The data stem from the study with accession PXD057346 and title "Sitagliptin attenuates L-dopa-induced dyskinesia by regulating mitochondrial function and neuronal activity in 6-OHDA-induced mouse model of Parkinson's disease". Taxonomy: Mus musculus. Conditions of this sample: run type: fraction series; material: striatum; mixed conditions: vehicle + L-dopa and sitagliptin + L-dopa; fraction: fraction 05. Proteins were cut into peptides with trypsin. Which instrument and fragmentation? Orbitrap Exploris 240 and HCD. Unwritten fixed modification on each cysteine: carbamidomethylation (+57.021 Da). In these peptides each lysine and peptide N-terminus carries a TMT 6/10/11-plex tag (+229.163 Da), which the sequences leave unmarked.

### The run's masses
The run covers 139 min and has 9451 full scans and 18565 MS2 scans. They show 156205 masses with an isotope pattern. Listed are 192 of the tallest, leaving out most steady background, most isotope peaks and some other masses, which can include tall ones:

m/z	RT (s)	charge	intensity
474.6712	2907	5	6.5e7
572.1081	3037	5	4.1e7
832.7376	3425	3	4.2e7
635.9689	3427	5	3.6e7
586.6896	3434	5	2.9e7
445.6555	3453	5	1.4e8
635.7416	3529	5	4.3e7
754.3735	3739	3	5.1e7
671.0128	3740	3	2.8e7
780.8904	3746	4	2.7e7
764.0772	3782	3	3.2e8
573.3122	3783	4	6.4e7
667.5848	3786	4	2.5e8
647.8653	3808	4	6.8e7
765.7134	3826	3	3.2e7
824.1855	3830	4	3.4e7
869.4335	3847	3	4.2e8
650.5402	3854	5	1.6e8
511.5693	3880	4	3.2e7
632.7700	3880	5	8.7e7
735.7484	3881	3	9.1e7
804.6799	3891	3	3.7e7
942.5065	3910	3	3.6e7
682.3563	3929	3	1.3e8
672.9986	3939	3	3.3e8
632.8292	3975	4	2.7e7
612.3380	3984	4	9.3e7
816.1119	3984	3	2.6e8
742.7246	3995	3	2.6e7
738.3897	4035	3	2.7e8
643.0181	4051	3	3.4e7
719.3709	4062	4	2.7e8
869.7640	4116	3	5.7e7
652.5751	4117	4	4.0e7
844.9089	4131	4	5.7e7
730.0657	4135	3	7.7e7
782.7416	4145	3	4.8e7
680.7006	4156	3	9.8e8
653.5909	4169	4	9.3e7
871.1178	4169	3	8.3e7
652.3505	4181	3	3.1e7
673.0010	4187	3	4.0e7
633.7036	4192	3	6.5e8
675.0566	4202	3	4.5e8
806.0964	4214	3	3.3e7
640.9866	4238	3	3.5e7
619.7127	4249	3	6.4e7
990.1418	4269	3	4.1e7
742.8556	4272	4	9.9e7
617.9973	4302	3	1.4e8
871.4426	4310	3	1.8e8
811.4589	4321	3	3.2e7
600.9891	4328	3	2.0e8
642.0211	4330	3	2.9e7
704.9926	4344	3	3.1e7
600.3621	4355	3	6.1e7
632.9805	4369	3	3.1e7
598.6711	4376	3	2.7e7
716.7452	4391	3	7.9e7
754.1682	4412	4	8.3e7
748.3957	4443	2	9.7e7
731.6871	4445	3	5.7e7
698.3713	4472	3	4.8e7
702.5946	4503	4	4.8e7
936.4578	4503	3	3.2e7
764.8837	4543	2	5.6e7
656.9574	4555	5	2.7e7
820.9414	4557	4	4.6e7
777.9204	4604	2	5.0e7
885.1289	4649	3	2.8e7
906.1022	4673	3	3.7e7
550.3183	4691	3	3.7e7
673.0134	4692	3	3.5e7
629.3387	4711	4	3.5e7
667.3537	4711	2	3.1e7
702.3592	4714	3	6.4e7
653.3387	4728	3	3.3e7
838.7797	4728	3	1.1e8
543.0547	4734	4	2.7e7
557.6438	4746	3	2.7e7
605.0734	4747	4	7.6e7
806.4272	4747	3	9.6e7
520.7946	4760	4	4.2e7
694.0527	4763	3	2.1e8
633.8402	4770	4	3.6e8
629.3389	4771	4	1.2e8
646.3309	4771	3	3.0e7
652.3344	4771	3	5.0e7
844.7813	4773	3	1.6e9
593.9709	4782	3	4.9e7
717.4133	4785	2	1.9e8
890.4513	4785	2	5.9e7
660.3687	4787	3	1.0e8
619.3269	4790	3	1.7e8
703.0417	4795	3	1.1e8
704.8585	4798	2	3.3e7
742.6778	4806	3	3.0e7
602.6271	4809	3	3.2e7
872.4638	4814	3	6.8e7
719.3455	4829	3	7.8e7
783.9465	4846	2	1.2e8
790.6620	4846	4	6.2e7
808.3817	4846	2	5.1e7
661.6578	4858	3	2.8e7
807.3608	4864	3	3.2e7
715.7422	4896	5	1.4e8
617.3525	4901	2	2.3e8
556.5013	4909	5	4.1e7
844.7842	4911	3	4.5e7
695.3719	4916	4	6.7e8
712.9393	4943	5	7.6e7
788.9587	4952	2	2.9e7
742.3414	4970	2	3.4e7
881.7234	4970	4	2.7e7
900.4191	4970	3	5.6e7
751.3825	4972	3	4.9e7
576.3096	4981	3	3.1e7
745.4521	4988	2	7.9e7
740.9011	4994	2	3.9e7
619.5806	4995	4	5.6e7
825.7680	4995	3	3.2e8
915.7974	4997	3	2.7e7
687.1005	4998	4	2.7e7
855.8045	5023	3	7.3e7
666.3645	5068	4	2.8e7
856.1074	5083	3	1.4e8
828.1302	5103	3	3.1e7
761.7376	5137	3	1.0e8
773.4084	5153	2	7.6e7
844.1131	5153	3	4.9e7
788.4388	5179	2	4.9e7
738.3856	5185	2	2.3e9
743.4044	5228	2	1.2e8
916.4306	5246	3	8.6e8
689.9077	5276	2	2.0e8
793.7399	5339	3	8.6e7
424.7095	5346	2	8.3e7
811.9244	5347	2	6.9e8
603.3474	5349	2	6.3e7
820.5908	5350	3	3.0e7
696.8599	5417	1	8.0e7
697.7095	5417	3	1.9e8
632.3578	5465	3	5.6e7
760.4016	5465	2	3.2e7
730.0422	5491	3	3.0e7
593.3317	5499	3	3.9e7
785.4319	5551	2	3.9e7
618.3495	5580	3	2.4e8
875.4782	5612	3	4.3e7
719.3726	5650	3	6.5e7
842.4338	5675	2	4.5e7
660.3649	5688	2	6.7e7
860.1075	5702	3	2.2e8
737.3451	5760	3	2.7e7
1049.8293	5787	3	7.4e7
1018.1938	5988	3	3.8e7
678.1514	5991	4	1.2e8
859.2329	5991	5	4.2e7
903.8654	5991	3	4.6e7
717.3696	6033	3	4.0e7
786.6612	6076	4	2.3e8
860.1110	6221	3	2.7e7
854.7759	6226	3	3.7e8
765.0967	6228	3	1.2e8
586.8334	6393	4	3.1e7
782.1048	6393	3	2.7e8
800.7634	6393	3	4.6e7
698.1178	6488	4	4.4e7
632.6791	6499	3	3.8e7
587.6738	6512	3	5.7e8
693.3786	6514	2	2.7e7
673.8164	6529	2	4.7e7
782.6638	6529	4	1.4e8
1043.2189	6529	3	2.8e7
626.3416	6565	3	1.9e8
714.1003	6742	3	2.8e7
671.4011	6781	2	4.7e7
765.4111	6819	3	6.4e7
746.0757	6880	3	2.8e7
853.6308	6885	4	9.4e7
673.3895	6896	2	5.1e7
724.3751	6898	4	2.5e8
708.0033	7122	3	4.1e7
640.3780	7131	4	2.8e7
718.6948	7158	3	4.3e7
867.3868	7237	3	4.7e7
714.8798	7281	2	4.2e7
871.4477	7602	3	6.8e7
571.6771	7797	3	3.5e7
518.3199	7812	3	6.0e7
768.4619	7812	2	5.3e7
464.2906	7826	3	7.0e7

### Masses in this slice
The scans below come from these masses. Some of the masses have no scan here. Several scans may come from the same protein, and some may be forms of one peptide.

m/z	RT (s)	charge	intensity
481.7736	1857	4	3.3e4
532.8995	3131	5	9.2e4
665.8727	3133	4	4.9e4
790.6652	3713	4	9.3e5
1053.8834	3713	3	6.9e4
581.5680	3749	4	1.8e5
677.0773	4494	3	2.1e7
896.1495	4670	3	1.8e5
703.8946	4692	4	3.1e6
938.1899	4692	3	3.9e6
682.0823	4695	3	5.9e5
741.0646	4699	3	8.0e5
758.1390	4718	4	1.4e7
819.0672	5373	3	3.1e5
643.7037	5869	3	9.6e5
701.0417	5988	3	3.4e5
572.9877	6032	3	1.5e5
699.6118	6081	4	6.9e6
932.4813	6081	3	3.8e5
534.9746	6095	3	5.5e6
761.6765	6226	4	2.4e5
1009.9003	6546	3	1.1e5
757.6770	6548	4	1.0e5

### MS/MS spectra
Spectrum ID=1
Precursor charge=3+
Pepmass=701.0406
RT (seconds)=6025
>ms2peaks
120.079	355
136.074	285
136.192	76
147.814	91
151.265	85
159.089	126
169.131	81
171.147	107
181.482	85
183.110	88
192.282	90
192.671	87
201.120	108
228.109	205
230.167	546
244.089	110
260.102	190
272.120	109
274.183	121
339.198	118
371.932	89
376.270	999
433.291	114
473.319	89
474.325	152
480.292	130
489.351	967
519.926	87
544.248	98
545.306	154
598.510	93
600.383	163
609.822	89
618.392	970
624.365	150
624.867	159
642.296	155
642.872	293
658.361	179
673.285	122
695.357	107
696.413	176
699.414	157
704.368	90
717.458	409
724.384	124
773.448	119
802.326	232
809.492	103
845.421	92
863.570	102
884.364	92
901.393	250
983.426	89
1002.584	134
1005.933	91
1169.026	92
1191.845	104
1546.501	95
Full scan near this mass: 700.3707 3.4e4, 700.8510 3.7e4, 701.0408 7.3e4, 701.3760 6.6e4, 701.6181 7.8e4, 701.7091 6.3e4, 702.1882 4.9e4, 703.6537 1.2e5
Fragment ions: no ion series assigned
Proposed peptide: no confident match

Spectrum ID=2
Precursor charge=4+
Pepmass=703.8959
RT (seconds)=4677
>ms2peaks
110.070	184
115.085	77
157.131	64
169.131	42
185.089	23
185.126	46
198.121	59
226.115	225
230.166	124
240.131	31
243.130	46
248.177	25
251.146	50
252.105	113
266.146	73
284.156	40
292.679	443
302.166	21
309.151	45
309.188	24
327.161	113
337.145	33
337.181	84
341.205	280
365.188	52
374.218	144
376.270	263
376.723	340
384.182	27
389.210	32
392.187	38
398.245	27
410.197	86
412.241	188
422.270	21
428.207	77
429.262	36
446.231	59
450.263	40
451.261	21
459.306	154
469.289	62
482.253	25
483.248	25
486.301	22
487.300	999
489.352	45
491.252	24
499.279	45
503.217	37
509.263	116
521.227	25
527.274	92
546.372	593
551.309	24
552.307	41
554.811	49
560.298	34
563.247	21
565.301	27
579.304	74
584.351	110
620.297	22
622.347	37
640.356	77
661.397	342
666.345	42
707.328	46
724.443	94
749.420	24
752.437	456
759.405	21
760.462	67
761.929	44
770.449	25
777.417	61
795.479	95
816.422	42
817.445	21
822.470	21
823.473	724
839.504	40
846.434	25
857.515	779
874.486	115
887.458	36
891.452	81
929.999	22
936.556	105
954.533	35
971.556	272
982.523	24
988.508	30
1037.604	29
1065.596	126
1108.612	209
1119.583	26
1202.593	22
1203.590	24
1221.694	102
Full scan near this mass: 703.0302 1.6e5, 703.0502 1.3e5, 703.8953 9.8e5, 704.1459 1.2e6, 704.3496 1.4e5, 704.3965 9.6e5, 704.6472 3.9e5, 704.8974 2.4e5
Fragment ions: {"376.270": "y1", "489.352": "y2", "546.372": "y3", "661.397": "y4", "760.462": "y5", "857.515": "y6", "429.262": "y6^2+", "971.556": "y7", "1108.612": "y8", "554.811": "y8^2+", "1221.694": "y9", "761.929": "y12^2+", "874.486": "y14^2+", "374.218": "b2", "487.300": "b3", "584.351": "b4", "752.437": "b6", "823.473": "b7", "936.556": "b8", "1065.596": "b9", "839.504": "y6-H2O", "954.533": "y7-NH3", "817.445": "y13-NH3^2+", "929.999": "y15-H2O^2+", "469.289": "b3-H2O", "459.306": "a3", "724.443": "a6", "795.479": "a7", "1037.604": "a9", "157.131": "int AL-CO", "185.126": "int AL", "198.121": "int PQ-CO", "226.115": "int PQ", "240.131": "int PAA", "243.130": "int LE", "251.146": "int IH", "252.105": "int HN", "266.146": "int PPA", "284.156": "int TTV-H2O", "302.166": "int TTV", "309.151": "int PQT-H2O", "327.161": "int PQT", "337.181": "int PPAA", "365.188": "int IHN", "428.207": "int PQTT", "450.263": "int PPAAL", "451.261": "int TVIH", "482.253": "int PAALE", "527.274": "int PQTTV", "579.304": "int PPAALE", "640.356": "int PQTTVI", "110.070": "Imm-H", "230.166": "cleaved tag"}
Proposed peptide: GSLPPAALEPQTTVIHNPVDGIK
Certainty: confident
Protein: Calcium/calmodulin-dependent protein kinase type II subunit beta (Camk2b, P28652)
Further peaks fit a co-eluting peptide: AVCM(ox)LSNTTAIAEAWAR/3 at m/z 704.02, with b3 560.298, b4 707.328, y7 816.422, y8 887.458, y9 988.508, y11 1203.590

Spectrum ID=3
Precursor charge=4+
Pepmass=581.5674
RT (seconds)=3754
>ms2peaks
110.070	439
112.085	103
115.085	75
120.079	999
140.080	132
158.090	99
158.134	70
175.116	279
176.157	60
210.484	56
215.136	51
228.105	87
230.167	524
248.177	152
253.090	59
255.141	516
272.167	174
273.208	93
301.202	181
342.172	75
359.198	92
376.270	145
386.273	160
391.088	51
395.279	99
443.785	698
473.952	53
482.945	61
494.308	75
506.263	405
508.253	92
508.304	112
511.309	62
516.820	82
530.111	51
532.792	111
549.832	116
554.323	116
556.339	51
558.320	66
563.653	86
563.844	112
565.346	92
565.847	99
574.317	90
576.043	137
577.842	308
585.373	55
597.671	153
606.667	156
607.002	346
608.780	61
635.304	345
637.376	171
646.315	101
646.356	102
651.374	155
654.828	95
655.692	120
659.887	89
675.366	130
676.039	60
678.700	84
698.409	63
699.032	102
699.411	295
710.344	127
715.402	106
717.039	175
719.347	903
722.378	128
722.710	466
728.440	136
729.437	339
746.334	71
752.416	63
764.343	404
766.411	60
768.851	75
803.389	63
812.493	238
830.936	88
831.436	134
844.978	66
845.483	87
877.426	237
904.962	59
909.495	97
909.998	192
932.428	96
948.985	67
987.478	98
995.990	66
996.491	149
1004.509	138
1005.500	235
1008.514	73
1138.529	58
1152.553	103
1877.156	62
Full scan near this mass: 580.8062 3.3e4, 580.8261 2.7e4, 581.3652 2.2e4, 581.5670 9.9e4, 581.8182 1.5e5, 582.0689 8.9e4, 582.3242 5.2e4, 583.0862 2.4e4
Fragment ions: {"175.116": "y1", "272.167": "y2", "359.198": "y3", "506.263": "y4", "635.304": "y5", "764.343": "y6", "877.426": "y7", "1152.553": "y9", "654.828": "y10^2+", "719.347": "y11^2+", "301.202": "b1", "386.273": "b3^2+", "443.785": "b4^2+", "508.304": "b5^2+", "659.887": "b7^2+", "482.945": "b8^3+", "844.978": "b10^2+", "563.653": "b10^3+", "909.495": "b11^2+", "606.667": "b11^3+", "655.692": "b12^3+", "158.090": "y1-NH3", "255.141": "y2-NH3", "342.172": "y3-NH3", "746.334": "y6-H2O", "987.478": "y8-H2O", "646.315": "y10-NH3^2+", "710.344": "y11-H2O^2+", "577.842": "b6-NH3^2+", "651.374": "b7-NH3^2+", "715.402": "b8-NH3^2+", "273.208": "a1", "112.085": "Imm-R-NH3", "120.079": "Imm-F", "230.167": "cleaved tag", "845.483": "b10^2+ iso1", "909.998": "b11^2+ iso1"}
Proposed peptide: ALKDERFQLEEFSPR
Certainty: confident
Protein: Cell adhesion molecule 4 (Cadm4, Q8R464)

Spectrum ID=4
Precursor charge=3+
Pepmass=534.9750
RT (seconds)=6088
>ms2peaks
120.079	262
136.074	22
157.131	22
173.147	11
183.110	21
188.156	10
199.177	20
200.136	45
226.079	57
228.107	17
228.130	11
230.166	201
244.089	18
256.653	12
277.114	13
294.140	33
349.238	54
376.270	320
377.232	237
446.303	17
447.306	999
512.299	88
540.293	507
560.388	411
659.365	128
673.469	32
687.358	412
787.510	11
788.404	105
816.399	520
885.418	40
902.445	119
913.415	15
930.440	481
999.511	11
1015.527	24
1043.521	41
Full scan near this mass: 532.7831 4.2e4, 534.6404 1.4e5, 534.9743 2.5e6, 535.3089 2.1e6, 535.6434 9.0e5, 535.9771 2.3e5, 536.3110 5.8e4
Fragment ions: {"376.270": "y1", "447.306": "y2", "560.388": "y3", "673.469": "y4", "787.510": "y5", "377.232": "b1", "540.293": "b2", "687.358": "b3", "816.399": "b4", "930.440": "b5", "1043.521": "b6", "913.415": "b5-NH3", "349.238": "a1", "512.299": "a2", "659.365": "a3", "788.404": "a4", "902.445": "a5", "1015.527": "a6", "200.136": "int NL-CO", "226.079": "int EN-H2O", "228.130": "int NL", "244.089": "int EN", "277.114": "int FE", "120.079": "Imm-F", "136.074": "Imm-Y", "230.166": "cleaved tag"}
Proposed peptide: FYFENLLAK
Certainty: confident
Protein: Calcium/calmodulin-dependent protein kinase type II subunit beta (Camk2b, P28652)

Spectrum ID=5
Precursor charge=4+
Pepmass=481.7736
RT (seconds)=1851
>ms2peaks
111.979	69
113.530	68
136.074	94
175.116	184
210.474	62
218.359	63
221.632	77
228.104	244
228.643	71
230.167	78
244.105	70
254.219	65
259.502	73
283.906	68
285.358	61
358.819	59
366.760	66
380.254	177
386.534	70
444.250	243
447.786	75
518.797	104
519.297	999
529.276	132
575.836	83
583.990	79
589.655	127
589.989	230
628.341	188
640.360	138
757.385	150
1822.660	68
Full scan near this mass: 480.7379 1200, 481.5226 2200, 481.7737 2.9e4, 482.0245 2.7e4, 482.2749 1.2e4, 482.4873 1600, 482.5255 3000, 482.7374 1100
Fragment ions: {"175.116": "y1", "444.250": "y7^2+", "380.254": "b3^2+", "519.297": "b5^2+", "575.836": "b6^2+", "640.360": "b7^2+", "583.990": "b11^3+", "529.276": "y4-NH3", "628.341": "y5-NH3", "757.385": "y6-NH3", "136.074": "Imm-Y", "230.167": "cleaved tag"}
Proposed peptide: KATYDIEVNTRR
Certainty: fairly confident
Protein: Flotillin-1 (Flot1, O08917)

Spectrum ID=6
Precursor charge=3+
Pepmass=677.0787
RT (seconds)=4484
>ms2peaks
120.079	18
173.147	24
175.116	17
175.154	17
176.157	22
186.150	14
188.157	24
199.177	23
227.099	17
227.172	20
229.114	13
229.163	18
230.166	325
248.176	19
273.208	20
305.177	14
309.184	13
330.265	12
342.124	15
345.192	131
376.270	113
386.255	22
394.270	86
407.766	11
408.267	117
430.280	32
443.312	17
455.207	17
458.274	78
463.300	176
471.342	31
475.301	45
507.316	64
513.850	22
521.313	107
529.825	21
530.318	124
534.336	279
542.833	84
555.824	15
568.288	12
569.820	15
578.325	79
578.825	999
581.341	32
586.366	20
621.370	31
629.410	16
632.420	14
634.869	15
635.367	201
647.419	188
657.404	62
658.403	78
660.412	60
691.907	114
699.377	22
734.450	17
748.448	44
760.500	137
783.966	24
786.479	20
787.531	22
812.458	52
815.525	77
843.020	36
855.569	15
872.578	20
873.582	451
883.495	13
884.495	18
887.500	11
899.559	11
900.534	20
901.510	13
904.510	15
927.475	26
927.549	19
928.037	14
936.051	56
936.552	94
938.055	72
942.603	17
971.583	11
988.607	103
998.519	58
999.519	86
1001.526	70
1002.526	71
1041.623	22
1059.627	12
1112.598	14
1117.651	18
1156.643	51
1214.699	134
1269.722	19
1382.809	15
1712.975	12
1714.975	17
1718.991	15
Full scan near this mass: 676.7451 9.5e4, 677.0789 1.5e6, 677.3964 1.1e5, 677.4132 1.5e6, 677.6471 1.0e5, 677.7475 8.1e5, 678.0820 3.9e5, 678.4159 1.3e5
Fragment ions: {"376.270": "y1", "463.300": "y2", "534.336": "y3", "647.419": "y4", "760.500": "y5", "873.582": "y6", "988.607": "y7", "1117.651": "y8", "1214.699": "y9", "786.479": "y10^2+", "843.020": "y11^2+", "345.192": "b1", "458.274": "b2", "815.525": "b3", "408.267": "b3^2+", "1041.623": "b5", "521.313": "b5^2+", "1156.643": "b6", "578.825": "b6^2+", "1269.722": "b7", "635.367": "b7^2+", "1382.809": "b8", "691.907": "b8^2+", "748.448": "b9^2+", "783.966": "b10^2+", "629.410": "y4-H2O", "855.569": "y6-H2O", "971.583": "y7-NH3", "569.820": "b6-H2O^2+", "430.280": "a2", "787.531": "a3", "199.177": "int LL-CO", "227.099": "int PE", "227.172": "int LL", "229.114": "int N(deam)L", "342.124": "int PEN(deam)", "455.207": "int PEN(deam)L", "471.342": "int LK", "568.288": "int PEN(deam)LL", "699.377": "int KPEN(deam)", "230.166": "cleaved tag"}
Proposed peptide: DLKPEN(deam)LLLASK
Certainty: confident
Protein: Calcium/calmodulin-dependent protein kinase type II subunit beta (Camk2b, P28652) (or a close relative)

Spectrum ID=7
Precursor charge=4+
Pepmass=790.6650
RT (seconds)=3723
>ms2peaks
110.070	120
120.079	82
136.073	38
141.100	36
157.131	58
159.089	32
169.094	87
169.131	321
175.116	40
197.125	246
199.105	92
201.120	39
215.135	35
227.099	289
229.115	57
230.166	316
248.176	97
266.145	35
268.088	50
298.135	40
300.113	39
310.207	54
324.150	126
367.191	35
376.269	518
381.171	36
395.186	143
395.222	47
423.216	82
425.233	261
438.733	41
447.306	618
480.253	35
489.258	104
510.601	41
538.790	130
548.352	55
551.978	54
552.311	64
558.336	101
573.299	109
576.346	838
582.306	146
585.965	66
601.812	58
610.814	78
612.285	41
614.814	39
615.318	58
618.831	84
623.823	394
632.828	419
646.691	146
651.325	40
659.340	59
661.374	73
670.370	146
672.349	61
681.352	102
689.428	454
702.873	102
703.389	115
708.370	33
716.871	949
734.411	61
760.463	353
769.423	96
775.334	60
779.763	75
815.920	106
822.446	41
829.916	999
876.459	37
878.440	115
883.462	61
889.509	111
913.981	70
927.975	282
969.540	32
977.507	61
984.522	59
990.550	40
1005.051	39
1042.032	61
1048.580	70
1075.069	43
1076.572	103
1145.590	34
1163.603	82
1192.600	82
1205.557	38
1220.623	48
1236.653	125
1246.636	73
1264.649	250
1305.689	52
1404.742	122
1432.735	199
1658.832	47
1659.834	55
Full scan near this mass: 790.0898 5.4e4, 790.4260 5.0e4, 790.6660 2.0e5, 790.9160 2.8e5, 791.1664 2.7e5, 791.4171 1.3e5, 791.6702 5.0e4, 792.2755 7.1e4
Fragment ions: {"376.269": "y1", "447.306": "y2", "576.346": "y3", "689.428": "y4", "760.463": "y5", "889.509": "y6", "990.550": "y7", "1192.600": "y9", "1305.689": "y10", "815.920": "y13^2+", "661.374": "b4", "876.459": "b6", "438.733": "b6^2+", "977.507": "b7", "489.258": "b7^2+", "1076.572": "b8", "538.790": "b8^2+", "1163.603": "b9", "582.306": "b9^2+", "1264.649": "b10", "632.828": "b10^2+", "681.352": "b11^2+", "1432.735": "b12", "716.871": "b12^2+", "1658.832": "b14", "829.916": "b14^2+", "878.440": "b15^2+", "927.975": "b16^2+", "984.522": "b17^2+", "1042.032": "b18^2+", "558.336": "y3-H2O", "480.253": "b7-H2O^2+", "1145.590": "b9-H2O", "573.299": "b9-H2O^2+", "1246.636": "b10-H2O", "623.823": "b10-H2O^2+", "672.349": "b11-H2O^2+", "1048.580": "a8", "1236.653": "a10", "1404.742": "a12", "141.100": "int PA-CO", "169.094": "int PA", "169.131": "int PV-CO", "197.125": "int PV", "199.105": "int TP", "201.120": "int TV", "227.099": "int PE", "229.115": "int ID", "266.145": "int PAP", "298.135": "int APE", "310.207": "int PVI", "324.150": "int PEP", "367.191": "int TPAP", "395.186": "int PAPE", "423.216": "int PEPV", "425.233": "int PVID", "651.325": "int PEPVID", "230.166": "cleaved tag", "1659.834": "b14 iso1"}
Proposed peptide: RSSTSQTVSTPAPEPVIDSTEAIEAK
Certainty: confident
Protein: Nucleoprotein TPR (Tpr, F6ZDS4)

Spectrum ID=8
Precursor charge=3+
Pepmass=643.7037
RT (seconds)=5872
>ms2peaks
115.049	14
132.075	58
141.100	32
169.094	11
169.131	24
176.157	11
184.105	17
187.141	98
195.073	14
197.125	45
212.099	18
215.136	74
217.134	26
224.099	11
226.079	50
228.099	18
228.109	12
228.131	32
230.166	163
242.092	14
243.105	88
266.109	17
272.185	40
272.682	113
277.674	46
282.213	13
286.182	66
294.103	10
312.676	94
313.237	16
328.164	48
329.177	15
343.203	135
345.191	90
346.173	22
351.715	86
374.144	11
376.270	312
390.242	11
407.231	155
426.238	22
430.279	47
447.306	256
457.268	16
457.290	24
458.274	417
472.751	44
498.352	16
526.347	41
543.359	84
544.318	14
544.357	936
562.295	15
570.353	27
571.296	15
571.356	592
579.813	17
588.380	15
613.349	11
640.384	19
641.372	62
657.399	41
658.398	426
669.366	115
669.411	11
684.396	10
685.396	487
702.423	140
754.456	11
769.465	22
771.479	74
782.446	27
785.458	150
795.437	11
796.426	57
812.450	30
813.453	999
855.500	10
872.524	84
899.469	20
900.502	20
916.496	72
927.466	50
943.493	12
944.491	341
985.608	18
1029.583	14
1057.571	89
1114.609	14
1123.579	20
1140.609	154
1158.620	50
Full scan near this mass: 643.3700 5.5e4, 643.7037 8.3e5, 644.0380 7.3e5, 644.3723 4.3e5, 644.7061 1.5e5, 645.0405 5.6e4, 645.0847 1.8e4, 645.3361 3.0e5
Fragment ions: {"376.270": "y1", "447.306": "y2", "544.357": "y3", "272.682": "y3^2+", "658.398": "y4", "771.479": "y5", "872.524": "y6", "985.608": "y7", "345.191": "b1", "458.274": "b2", "571.356": "b3", "685.396": "b4", "813.453": "b5", "944.491": "b6", "1057.571": "b7", "1158.620": "b8", "526.347": "y3-H2O", "640.384": "y4-H2O", "641.372": "y4-NH3", "754.456": "y5-NH3", "855.500": "y6-NH3", "795.437": "b5-H2O", "796.426": "b5-NH3", "927.466": "b6-NH3", "1140.609": "b8-H2O", "430.279": "a2", "543.359": "a3", "657.399": "a4", "785.458": "a5", "916.496": "a6", "1029.583": "a7", "141.100": "int PA-CO", "169.094": "int PA", "184.105": "int NP-CO", "187.141": "int LT-CO", "197.125": "int LT-H2O", "212.099": "int NP", "215.136": "int LT", "228.131": "int IN", "243.105": "int NQ", "328.164": "int MLT-H2O", "329.177": "int TIN", "346.173": "int MLT", "374.144": "int NQM", "230.166": "cleaved tag"}
Proposed peptide: N(deam)LINQMLTINPAK
Certainty: confident
Protein: Calcium/calmodulin-dependent protein kinase type II subunit beta (Camk2b, P28652) (or a close relative)

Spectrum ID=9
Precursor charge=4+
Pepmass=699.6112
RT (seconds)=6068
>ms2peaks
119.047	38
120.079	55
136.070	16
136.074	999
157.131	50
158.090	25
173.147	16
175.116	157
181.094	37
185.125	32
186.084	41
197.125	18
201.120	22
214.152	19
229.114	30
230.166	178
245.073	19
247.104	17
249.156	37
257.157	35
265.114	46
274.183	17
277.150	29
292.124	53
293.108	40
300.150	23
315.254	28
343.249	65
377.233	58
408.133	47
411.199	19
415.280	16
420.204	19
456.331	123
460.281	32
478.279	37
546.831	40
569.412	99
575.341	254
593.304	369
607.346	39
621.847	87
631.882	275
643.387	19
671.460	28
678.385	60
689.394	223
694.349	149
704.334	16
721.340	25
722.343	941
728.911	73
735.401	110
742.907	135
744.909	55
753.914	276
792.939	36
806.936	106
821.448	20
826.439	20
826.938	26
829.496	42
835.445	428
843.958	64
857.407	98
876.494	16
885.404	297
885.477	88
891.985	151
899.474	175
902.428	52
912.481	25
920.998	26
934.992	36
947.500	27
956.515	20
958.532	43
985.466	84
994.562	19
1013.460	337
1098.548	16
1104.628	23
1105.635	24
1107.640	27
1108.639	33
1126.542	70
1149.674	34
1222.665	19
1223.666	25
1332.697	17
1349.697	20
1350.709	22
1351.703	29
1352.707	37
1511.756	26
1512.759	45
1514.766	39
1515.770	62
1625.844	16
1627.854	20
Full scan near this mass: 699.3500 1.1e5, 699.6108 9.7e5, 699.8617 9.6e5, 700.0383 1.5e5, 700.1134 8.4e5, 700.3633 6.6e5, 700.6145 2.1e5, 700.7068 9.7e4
Fragment ions: {"175.116": "y1", "274.183": "y2", "460.281": "y4", "607.346": "y5", "678.385": "y6", "735.401": "y7", "546.831": "y8^2+", "1149.674": "y9", "575.341": "y9^2+", "631.882": "y10^2+", "689.394": "y11^2+", "753.914": "y12^2+", "835.445": "y13^2+", "891.985": "y14^2+", "377.233": "b1", "478.279": "b2", "593.304": "b3", "722.343": "b4", "885.404": "b5", "1013.460": "b6", "1126.542": "b7", "158.090": "y1-NH3", "257.157": "y2-NH3", "744.909": "y12-H2O^2+", "826.439": "y13-H2O^2+", "826.938": "y13-NH3^2+", "947.500": "y15-NH3^2+", "704.334": "b4-H2O", "694.349": "a4", "857.407": "a5", "985.466": "a6", "1098.548": "a7", "201.120": "int DI-CO", "229.114": "int DI", "245.073": "int DE", "249.156": "int LY-CO", "265.114": "int EY-CO", "277.150": "int LY", "292.124": "int YQ", "293.108": "int EY", "408.133": "int DEY", "415.280": "int GK", "643.387": "int DIGK", "120.079": "Imm-F", "136.074": "Imm-Y", "230.166": "cleaved tag"}
Proposed peptide: FTDEYQLYEDIGKGAFSVVR
Certainty: confident
Protein: Calcium/calmodulin-dependent protein kinase type II subunit beta (Camk2b, P28652)

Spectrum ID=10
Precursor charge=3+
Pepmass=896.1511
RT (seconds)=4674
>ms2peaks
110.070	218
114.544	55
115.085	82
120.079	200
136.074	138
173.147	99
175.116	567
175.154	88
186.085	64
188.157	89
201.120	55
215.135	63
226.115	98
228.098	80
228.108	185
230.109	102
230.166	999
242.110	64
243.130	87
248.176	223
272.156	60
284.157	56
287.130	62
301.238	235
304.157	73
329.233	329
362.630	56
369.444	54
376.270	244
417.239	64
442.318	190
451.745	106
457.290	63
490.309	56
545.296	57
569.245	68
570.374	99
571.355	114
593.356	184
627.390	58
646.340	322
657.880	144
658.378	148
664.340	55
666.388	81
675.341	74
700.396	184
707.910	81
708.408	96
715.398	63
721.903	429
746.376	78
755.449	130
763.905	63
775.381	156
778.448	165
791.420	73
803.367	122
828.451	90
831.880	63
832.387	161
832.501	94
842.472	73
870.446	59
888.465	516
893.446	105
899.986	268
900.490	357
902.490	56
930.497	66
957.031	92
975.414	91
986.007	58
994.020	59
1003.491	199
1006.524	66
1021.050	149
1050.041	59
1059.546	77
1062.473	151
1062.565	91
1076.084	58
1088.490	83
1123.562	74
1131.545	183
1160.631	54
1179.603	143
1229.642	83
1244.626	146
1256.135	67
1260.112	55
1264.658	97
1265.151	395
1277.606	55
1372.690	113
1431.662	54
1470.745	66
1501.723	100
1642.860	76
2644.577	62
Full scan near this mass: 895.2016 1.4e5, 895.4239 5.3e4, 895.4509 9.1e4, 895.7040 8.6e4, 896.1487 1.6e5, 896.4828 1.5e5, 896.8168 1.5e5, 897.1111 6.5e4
Fragment ions: {"175.116": "y1", "304.157": "y2", "417.239": "y3", "545.296": "y4", "646.340": "y5", "775.381": "y6", "888.465": "y7", "1003.491": "y8", "1131.545": "y9", "1244.626": "y10", "1372.690": "y11", "1501.723": "y12", "994.020": "y14^2+", "1179.603": "y17^2+", "329.233": "b1", "442.318": "b2", "571.355": "b3", "700.396": "b4", "828.451": "b5", "593.356": "b6^2+", "657.880": "b7^2+", "721.903": "b8^2+", "778.448": "b9^2+", "842.472": "b10^2+", "899.986": "b11^2+", "1021.050": "b13^2+", "287.130": "y2-NH3", "870.446": "y7-H2O", "1062.565": "b14-H2O^2+", "301.238": "a1", "215.135": "int IE-CO", "230.109": "int TQ", "243.130": "int IE", "230.166": "cleaved tag", "658.378": "b7^2+ iso1", "900.490": "b11^2+ iso1"}
Proposed peptide: VIEEQKEQIQDLETQIER
Certainty: confident
Protein: A-kinase anchor protein 9 (Akap9, Q70FJ1)

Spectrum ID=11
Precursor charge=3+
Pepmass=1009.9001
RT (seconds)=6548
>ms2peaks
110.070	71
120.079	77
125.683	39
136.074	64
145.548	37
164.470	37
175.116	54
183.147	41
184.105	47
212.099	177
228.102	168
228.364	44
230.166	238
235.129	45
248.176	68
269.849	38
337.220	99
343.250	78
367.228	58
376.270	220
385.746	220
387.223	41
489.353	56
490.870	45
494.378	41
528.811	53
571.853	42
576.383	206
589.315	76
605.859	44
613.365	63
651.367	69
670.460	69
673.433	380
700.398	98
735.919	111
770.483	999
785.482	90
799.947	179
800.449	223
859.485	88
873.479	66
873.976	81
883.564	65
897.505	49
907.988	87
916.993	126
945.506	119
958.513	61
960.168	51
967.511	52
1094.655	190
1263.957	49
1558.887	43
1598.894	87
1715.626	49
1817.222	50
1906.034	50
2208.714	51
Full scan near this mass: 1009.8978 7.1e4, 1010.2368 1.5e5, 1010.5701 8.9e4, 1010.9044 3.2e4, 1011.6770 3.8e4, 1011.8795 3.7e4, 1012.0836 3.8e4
Fragment ions: {"376.270": "y1", "489.353": "y2", "576.383": "y3", "673.433": "y4", "337.220": "y4^2+", "770.483": "y5", "385.746": "y5^2+", "883.564": "y6", "1094.655": "y8", "343.250": "b1", "670.460": "b4", "785.482": "b5", "528.811": "b7^2+", "700.398": "b10^2+", "735.919": "b11^2+", "1598.894": "b12", "799.947": "b12^2+", "873.479": "b13^2+", "916.993": "b14^2+", "967.511": "b15^2+", "907.988": "b14-H2O^2+", "958.513": "b15-H2O^2+", "184.105": "int PN-CO", "212.099": "int PN", "120.079": "Imm-F", "230.166": "cleaved tag", "800.449": "b12^2+ iso1", "873.976": "b13^2+ iso1"}
Proposed peptide: LLTIDRDLMVAQFSTPNLPPSLK
Certainty: confident
Protein: Acylamino-acid-releasing enzyme (Apeh, Q8R146)

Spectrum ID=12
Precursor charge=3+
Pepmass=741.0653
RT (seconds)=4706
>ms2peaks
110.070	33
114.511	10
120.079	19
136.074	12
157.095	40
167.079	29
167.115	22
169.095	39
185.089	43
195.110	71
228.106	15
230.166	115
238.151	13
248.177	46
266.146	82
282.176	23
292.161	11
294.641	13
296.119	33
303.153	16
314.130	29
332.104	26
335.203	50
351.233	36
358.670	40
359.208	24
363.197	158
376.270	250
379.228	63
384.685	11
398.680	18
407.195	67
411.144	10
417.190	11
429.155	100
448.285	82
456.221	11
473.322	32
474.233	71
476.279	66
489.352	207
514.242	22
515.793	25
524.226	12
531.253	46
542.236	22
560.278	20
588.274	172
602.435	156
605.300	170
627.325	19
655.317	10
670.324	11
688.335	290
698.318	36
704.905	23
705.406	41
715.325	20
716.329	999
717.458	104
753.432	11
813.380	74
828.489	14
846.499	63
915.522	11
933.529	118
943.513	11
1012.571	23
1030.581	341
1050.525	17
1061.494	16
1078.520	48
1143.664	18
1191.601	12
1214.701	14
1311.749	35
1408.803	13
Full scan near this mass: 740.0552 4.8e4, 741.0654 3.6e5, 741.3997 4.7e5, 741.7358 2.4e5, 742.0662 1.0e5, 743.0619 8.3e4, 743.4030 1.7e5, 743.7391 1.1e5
Fragment ions: {"376.270": "y1", "489.352": "y2", "602.435": "y3", "717.458": "y4", "846.499": "y5", "933.529": "y6", "1030.581": "y7", "515.793": "y7^2+", "1143.664": "y8", "1214.701": "y9", "1311.749": "y10", "1408.803": "y11", "704.905": "y11^2+", "753.432": "y12^2+", "359.208": "b1", "474.233": "b2", "531.253": "b3", "588.274": "b4", "716.329": "b5", "813.380": "b6", "1078.520": "b9", "1191.601": "b10", "828.489": "y5-H2O", "915.522": "y6-H2O", "1012.571": "y7-H2O", "456.221": "b2-H2O", "698.318": "b5-H2O", "1061.494": "b9-NH3", "560.278": "a4", "688.335": "a5", "1050.525": "a9", "157.095": "int PS-CO", "167.079": "int PS-H2O", "167.115": "int PP-CO", "169.095": "int PA", "185.089": "int PS", "195.110": "int PP", "266.146": "int PPA", "282.176": "int PAL", "292.161": "int PPP", "296.119": "int PSE-H2O", "314.130": "int PSE", "332.104": "int SED", "363.197": "int PPPA", "379.228": "int PPAL", "429.155": "int PSED", "476.279": "int PPPAL", "542.236": "int PSEDL", "655.317": "int PSEDLL", "230.166": "cleaved tag"}
Proposed peptide: EDGGQPPPALPSEDLLK
Certainty: confident
Protein: A-kinase anchor protein 9 (Akap9, Q70FJ1)

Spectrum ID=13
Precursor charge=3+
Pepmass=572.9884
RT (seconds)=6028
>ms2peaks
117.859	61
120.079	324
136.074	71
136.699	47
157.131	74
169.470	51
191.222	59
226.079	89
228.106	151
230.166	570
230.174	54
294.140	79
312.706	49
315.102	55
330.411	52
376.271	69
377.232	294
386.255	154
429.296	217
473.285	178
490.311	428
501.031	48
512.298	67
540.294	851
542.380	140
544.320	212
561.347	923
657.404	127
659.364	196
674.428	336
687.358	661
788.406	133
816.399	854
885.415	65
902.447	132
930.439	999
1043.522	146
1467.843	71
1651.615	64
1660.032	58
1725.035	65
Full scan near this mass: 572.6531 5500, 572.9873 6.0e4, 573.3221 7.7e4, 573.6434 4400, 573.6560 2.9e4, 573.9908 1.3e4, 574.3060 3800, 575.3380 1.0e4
Against scan 4, this peptide measures about 114.04 Da heavier. Recurring here: scan 4's b1, b2, b3, b4, b5 and b6. Moved by the same mass: scan 4's y1 to 490.311 (y2 here), y2 to 561.347 (y3 here), y3 to 674.428 (y4 here).
Fragment ions: {"490.311": "y2", "561.347": "y3", "674.428": "y4", "377.232": "b1", "540.294": "b2", "687.358": "b3", "816.399": "b4", "930.439": "b5", "1043.522": "b6", "473.285": "y2-NH3", "544.320": "y3-NH3", "657.404": "y4-NH3", "512.298": "a2", "659.364": "a3", "788.406": "a4", "902.447": "a5", "429.296": "int AK", "542.380": "int LAK", "120.079": "Imm-F", "136.074": "Imm-Y", "230.166": "cleaved tag"}
Proposed peptide: FYFENLLAKN
Certainty: confident
Protein: Calcium/calmodulin-dependent protein kinase type II subunit beta (Camk2b, P28652)

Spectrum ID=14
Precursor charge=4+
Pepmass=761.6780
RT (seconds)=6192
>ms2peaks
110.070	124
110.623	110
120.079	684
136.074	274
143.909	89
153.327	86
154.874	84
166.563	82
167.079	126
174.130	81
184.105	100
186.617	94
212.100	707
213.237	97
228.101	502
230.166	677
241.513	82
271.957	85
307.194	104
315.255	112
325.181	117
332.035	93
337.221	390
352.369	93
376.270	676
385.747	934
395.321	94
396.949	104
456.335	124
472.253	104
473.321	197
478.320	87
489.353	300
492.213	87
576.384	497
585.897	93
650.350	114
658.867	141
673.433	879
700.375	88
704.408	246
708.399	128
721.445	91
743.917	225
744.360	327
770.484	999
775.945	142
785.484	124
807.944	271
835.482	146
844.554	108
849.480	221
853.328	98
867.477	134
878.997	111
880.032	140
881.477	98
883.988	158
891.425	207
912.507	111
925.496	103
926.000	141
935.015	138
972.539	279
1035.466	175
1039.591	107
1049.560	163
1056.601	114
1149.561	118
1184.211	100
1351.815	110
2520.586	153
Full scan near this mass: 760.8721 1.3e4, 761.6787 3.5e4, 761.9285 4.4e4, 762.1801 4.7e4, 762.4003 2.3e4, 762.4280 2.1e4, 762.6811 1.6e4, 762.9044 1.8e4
Relative to scan 11, the neutral mass is about 16.00 Da heavier. Recurring here: that scan's b5, y1, y2, y3, y4, y4^2+, y5 and y5^2+. Moved by the same mass, divided by the ion's charge: scan 11's b10^2+ to 708.399, b11^2+ to 743.917, b12^2+ to 807.944, b13^2+ to 881.477.
Fragment ions: {"376.270": "y1", "489.353": "y2", "576.384": "y3", "673.433": "y4", "337.221": "y4^2+", "770.484": "y5", "385.747": "y5^2+", "456.335": "b2", "785.484": "b5", "1056.601": "b7", "658.867": "b9^2+", "708.399": "b10^2+", "743.917": "b11^2+", "807.944": "b12^2+", "881.477": "b13^2+", "1039.591": "b7-NH3", "650.350": "b9-NH3^2+", "315.255": "a1", "184.105": "int PN-CO", "212.100": "int PN", "325.181": "int PNL", "120.079": "Imm-F", "230.166": "cleaved tag"}
Proposed peptide: LLTIDRDLM(ox)VAQFSTPNLPPSLK
Certainty: confident
Protein: Acylamino-acid-releasing enzyme (Apeh, Q8R146)

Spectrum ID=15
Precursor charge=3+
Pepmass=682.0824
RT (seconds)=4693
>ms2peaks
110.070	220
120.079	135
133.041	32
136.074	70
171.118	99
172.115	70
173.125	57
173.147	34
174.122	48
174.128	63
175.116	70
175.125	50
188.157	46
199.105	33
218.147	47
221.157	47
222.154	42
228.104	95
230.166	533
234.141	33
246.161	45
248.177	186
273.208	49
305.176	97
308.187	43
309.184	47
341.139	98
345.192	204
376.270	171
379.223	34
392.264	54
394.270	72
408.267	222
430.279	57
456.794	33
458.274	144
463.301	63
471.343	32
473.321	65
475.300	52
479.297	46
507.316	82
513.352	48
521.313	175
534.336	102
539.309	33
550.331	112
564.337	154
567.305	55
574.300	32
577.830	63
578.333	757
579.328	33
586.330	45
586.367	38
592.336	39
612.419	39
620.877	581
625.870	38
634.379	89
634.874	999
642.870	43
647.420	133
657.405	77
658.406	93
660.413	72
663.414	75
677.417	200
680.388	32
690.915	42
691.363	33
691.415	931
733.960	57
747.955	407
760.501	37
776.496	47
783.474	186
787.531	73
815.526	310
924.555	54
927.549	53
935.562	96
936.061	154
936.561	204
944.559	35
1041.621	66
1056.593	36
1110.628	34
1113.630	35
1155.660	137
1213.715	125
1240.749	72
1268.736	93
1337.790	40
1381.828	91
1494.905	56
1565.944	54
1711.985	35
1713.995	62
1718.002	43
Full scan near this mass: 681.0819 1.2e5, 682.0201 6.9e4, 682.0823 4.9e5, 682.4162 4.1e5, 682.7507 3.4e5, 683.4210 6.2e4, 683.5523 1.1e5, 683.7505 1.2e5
Fragment ions: no ion series assigned
Proposed peptide: unassigned

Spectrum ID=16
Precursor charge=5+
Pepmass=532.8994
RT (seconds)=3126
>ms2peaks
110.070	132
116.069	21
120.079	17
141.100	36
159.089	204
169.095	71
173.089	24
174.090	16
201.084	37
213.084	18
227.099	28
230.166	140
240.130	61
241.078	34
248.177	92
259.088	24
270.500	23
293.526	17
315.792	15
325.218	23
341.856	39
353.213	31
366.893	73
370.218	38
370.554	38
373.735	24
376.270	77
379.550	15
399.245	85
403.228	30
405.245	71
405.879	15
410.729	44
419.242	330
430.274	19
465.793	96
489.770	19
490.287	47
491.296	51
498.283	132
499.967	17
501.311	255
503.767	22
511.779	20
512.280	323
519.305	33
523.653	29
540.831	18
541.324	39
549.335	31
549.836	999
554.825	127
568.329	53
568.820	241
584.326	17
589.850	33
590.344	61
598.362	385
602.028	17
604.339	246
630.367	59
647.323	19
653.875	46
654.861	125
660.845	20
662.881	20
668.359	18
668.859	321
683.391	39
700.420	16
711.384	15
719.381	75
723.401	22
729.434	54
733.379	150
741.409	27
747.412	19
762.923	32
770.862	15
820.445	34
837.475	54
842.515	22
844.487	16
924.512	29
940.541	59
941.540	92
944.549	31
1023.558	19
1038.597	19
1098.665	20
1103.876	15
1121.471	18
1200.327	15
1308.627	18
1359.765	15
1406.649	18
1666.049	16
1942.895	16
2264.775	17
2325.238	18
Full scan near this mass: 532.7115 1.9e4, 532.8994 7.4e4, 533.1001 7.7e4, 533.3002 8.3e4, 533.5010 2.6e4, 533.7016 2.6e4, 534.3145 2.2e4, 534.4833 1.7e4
Fragment ions: {"376.270": "y1", "491.296": "y2", "373.735": "y4^2+", "430.274": "y5^2+", "465.793": "y6^2+", "501.311": "y7^2+", "1098.665": "y8", "549.836": "y8^2+", "366.893": "y8^3+", "598.362": "y9^2+", "399.245": "y9^3+", "662.881": "y10^2+", "762.923": "y12^2+", "700.420": "b4", "837.475": "b5", "419.242": "b5^2+", "1023.558": "b6", "512.280": "b6^2+", "341.856": "b6^3+", "568.820": "b7^2+", "379.550": "b7^3+", "604.339": "b8^2+", "403.228": "b8^3+", "668.859": "b9^2+", "733.379": "b10^2+", "630.367": "y3-NH3", "729.434": "y4-NH3", "842.515": "y5-NH3", "540.831": "y8-H2O^2+", "541.324": "y8-NH3^2+", "589.850": "y9-NH3^2+", "653.875": "y10-H2O^2+", "584.326": "b3-NH3", "683.391": "b4-NH3", "820.445": "b5-NH3", "410.729": "b5-NH3^2+", "503.767": "b6-NH3^2+", "141.100": "int PA-CO", "169.095": "int PA", "173.089": "int AE-CO", "201.084": "int AE", "227.099": "int EP", "240.130": "int PAA", "241.078": "int EE-H2O", "259.088": "int EE", "353.213": "int PAAL", "549.335": "int PPAALV", "110.070": "Imm-H", "159.089": "Imm-W", "230.166": "cleaved tag"}
Proposed peptide: TNRVHWIAEEPPAALVRDK
Certainty: confident
Protein: Mitochondrial tRNA-specific 2-thiouridylase 1 (Trmu, Q9DAT5)

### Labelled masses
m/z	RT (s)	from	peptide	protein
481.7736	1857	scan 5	KATYDIEVNTRR	Flot1
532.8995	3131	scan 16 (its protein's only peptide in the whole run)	TNRVHWIAEEPPAALVRDK	Trmu (rests on one peptide)
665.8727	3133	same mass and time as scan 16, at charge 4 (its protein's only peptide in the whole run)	TNRVHWIAEEPPAALVRDK	Trmu (rests on one peptide)
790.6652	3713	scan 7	RSSTSQTVSTPAPEPVIDSTEAIEAK	Tpr
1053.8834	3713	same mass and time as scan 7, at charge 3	RSSTSQTVSTPAPEPVIDSTEAIEAK	Tpr
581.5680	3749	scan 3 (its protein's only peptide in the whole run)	ALKDERFQLEEFSPR	Cadm4 (rests on one peptide)
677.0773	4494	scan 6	DLKPEN(deam)LLLASK	Camk2b (or a close relative)
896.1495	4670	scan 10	VIEEQKEQIQDLETQIER	Akap9
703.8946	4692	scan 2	GSLPPAALEPQTTVIHNPVDGIK	Camk2b
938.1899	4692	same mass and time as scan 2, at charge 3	GSLPPAALEPQTTVIHNPVDGIK	Camk2b
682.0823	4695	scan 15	unassigned	-
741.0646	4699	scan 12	EDGGQPPPALPSEDLLK	Akap9
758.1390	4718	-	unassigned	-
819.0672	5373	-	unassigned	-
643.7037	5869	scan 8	N(deam)LINQMLTINPAK	Camk2b (or a close relative)
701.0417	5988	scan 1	unassigned	-
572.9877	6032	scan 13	FYFENLLAKN	Camk2b
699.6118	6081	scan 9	FTDEYQLYEDIGKGAFSVVR	Camk2b
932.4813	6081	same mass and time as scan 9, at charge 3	FTDEYQLYEDIGKGAFSVVR	Camk2b
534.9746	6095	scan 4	FYFENLLAK	Camk2b
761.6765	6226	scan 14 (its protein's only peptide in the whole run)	LLTIDRDLM(ox)VAQFSTPNLPPSLK	Apeh (rests on one peptide)
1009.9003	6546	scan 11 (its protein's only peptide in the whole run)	LLTIDRDLMVAQFSTPNLPPSLK	Apeh (rests on one peptide)
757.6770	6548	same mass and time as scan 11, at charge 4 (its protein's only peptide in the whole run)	LLTIDRDLMVAQFSTPNLPPSLK	Apeh (rests on one peptide)

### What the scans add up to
- Scans 2, 4, 6, 8, 9 and 13: 6 peptides of Calcium/calmodulin-dependent protein kinase type II subunit beta (Camk2b, P28652). These scans cover residues 10-29, 136-147, 247-259, 370-392 and 461-470 of its 542 residues. 2 of the peptides could also come from a close relative.
- Scans 10 and 12: 2 peptides of A-kinase anchor protein 9 (Akap9, Q70FJ1). These scans cover residues 2276-2293 and 3221-3237 of its 3797 residues.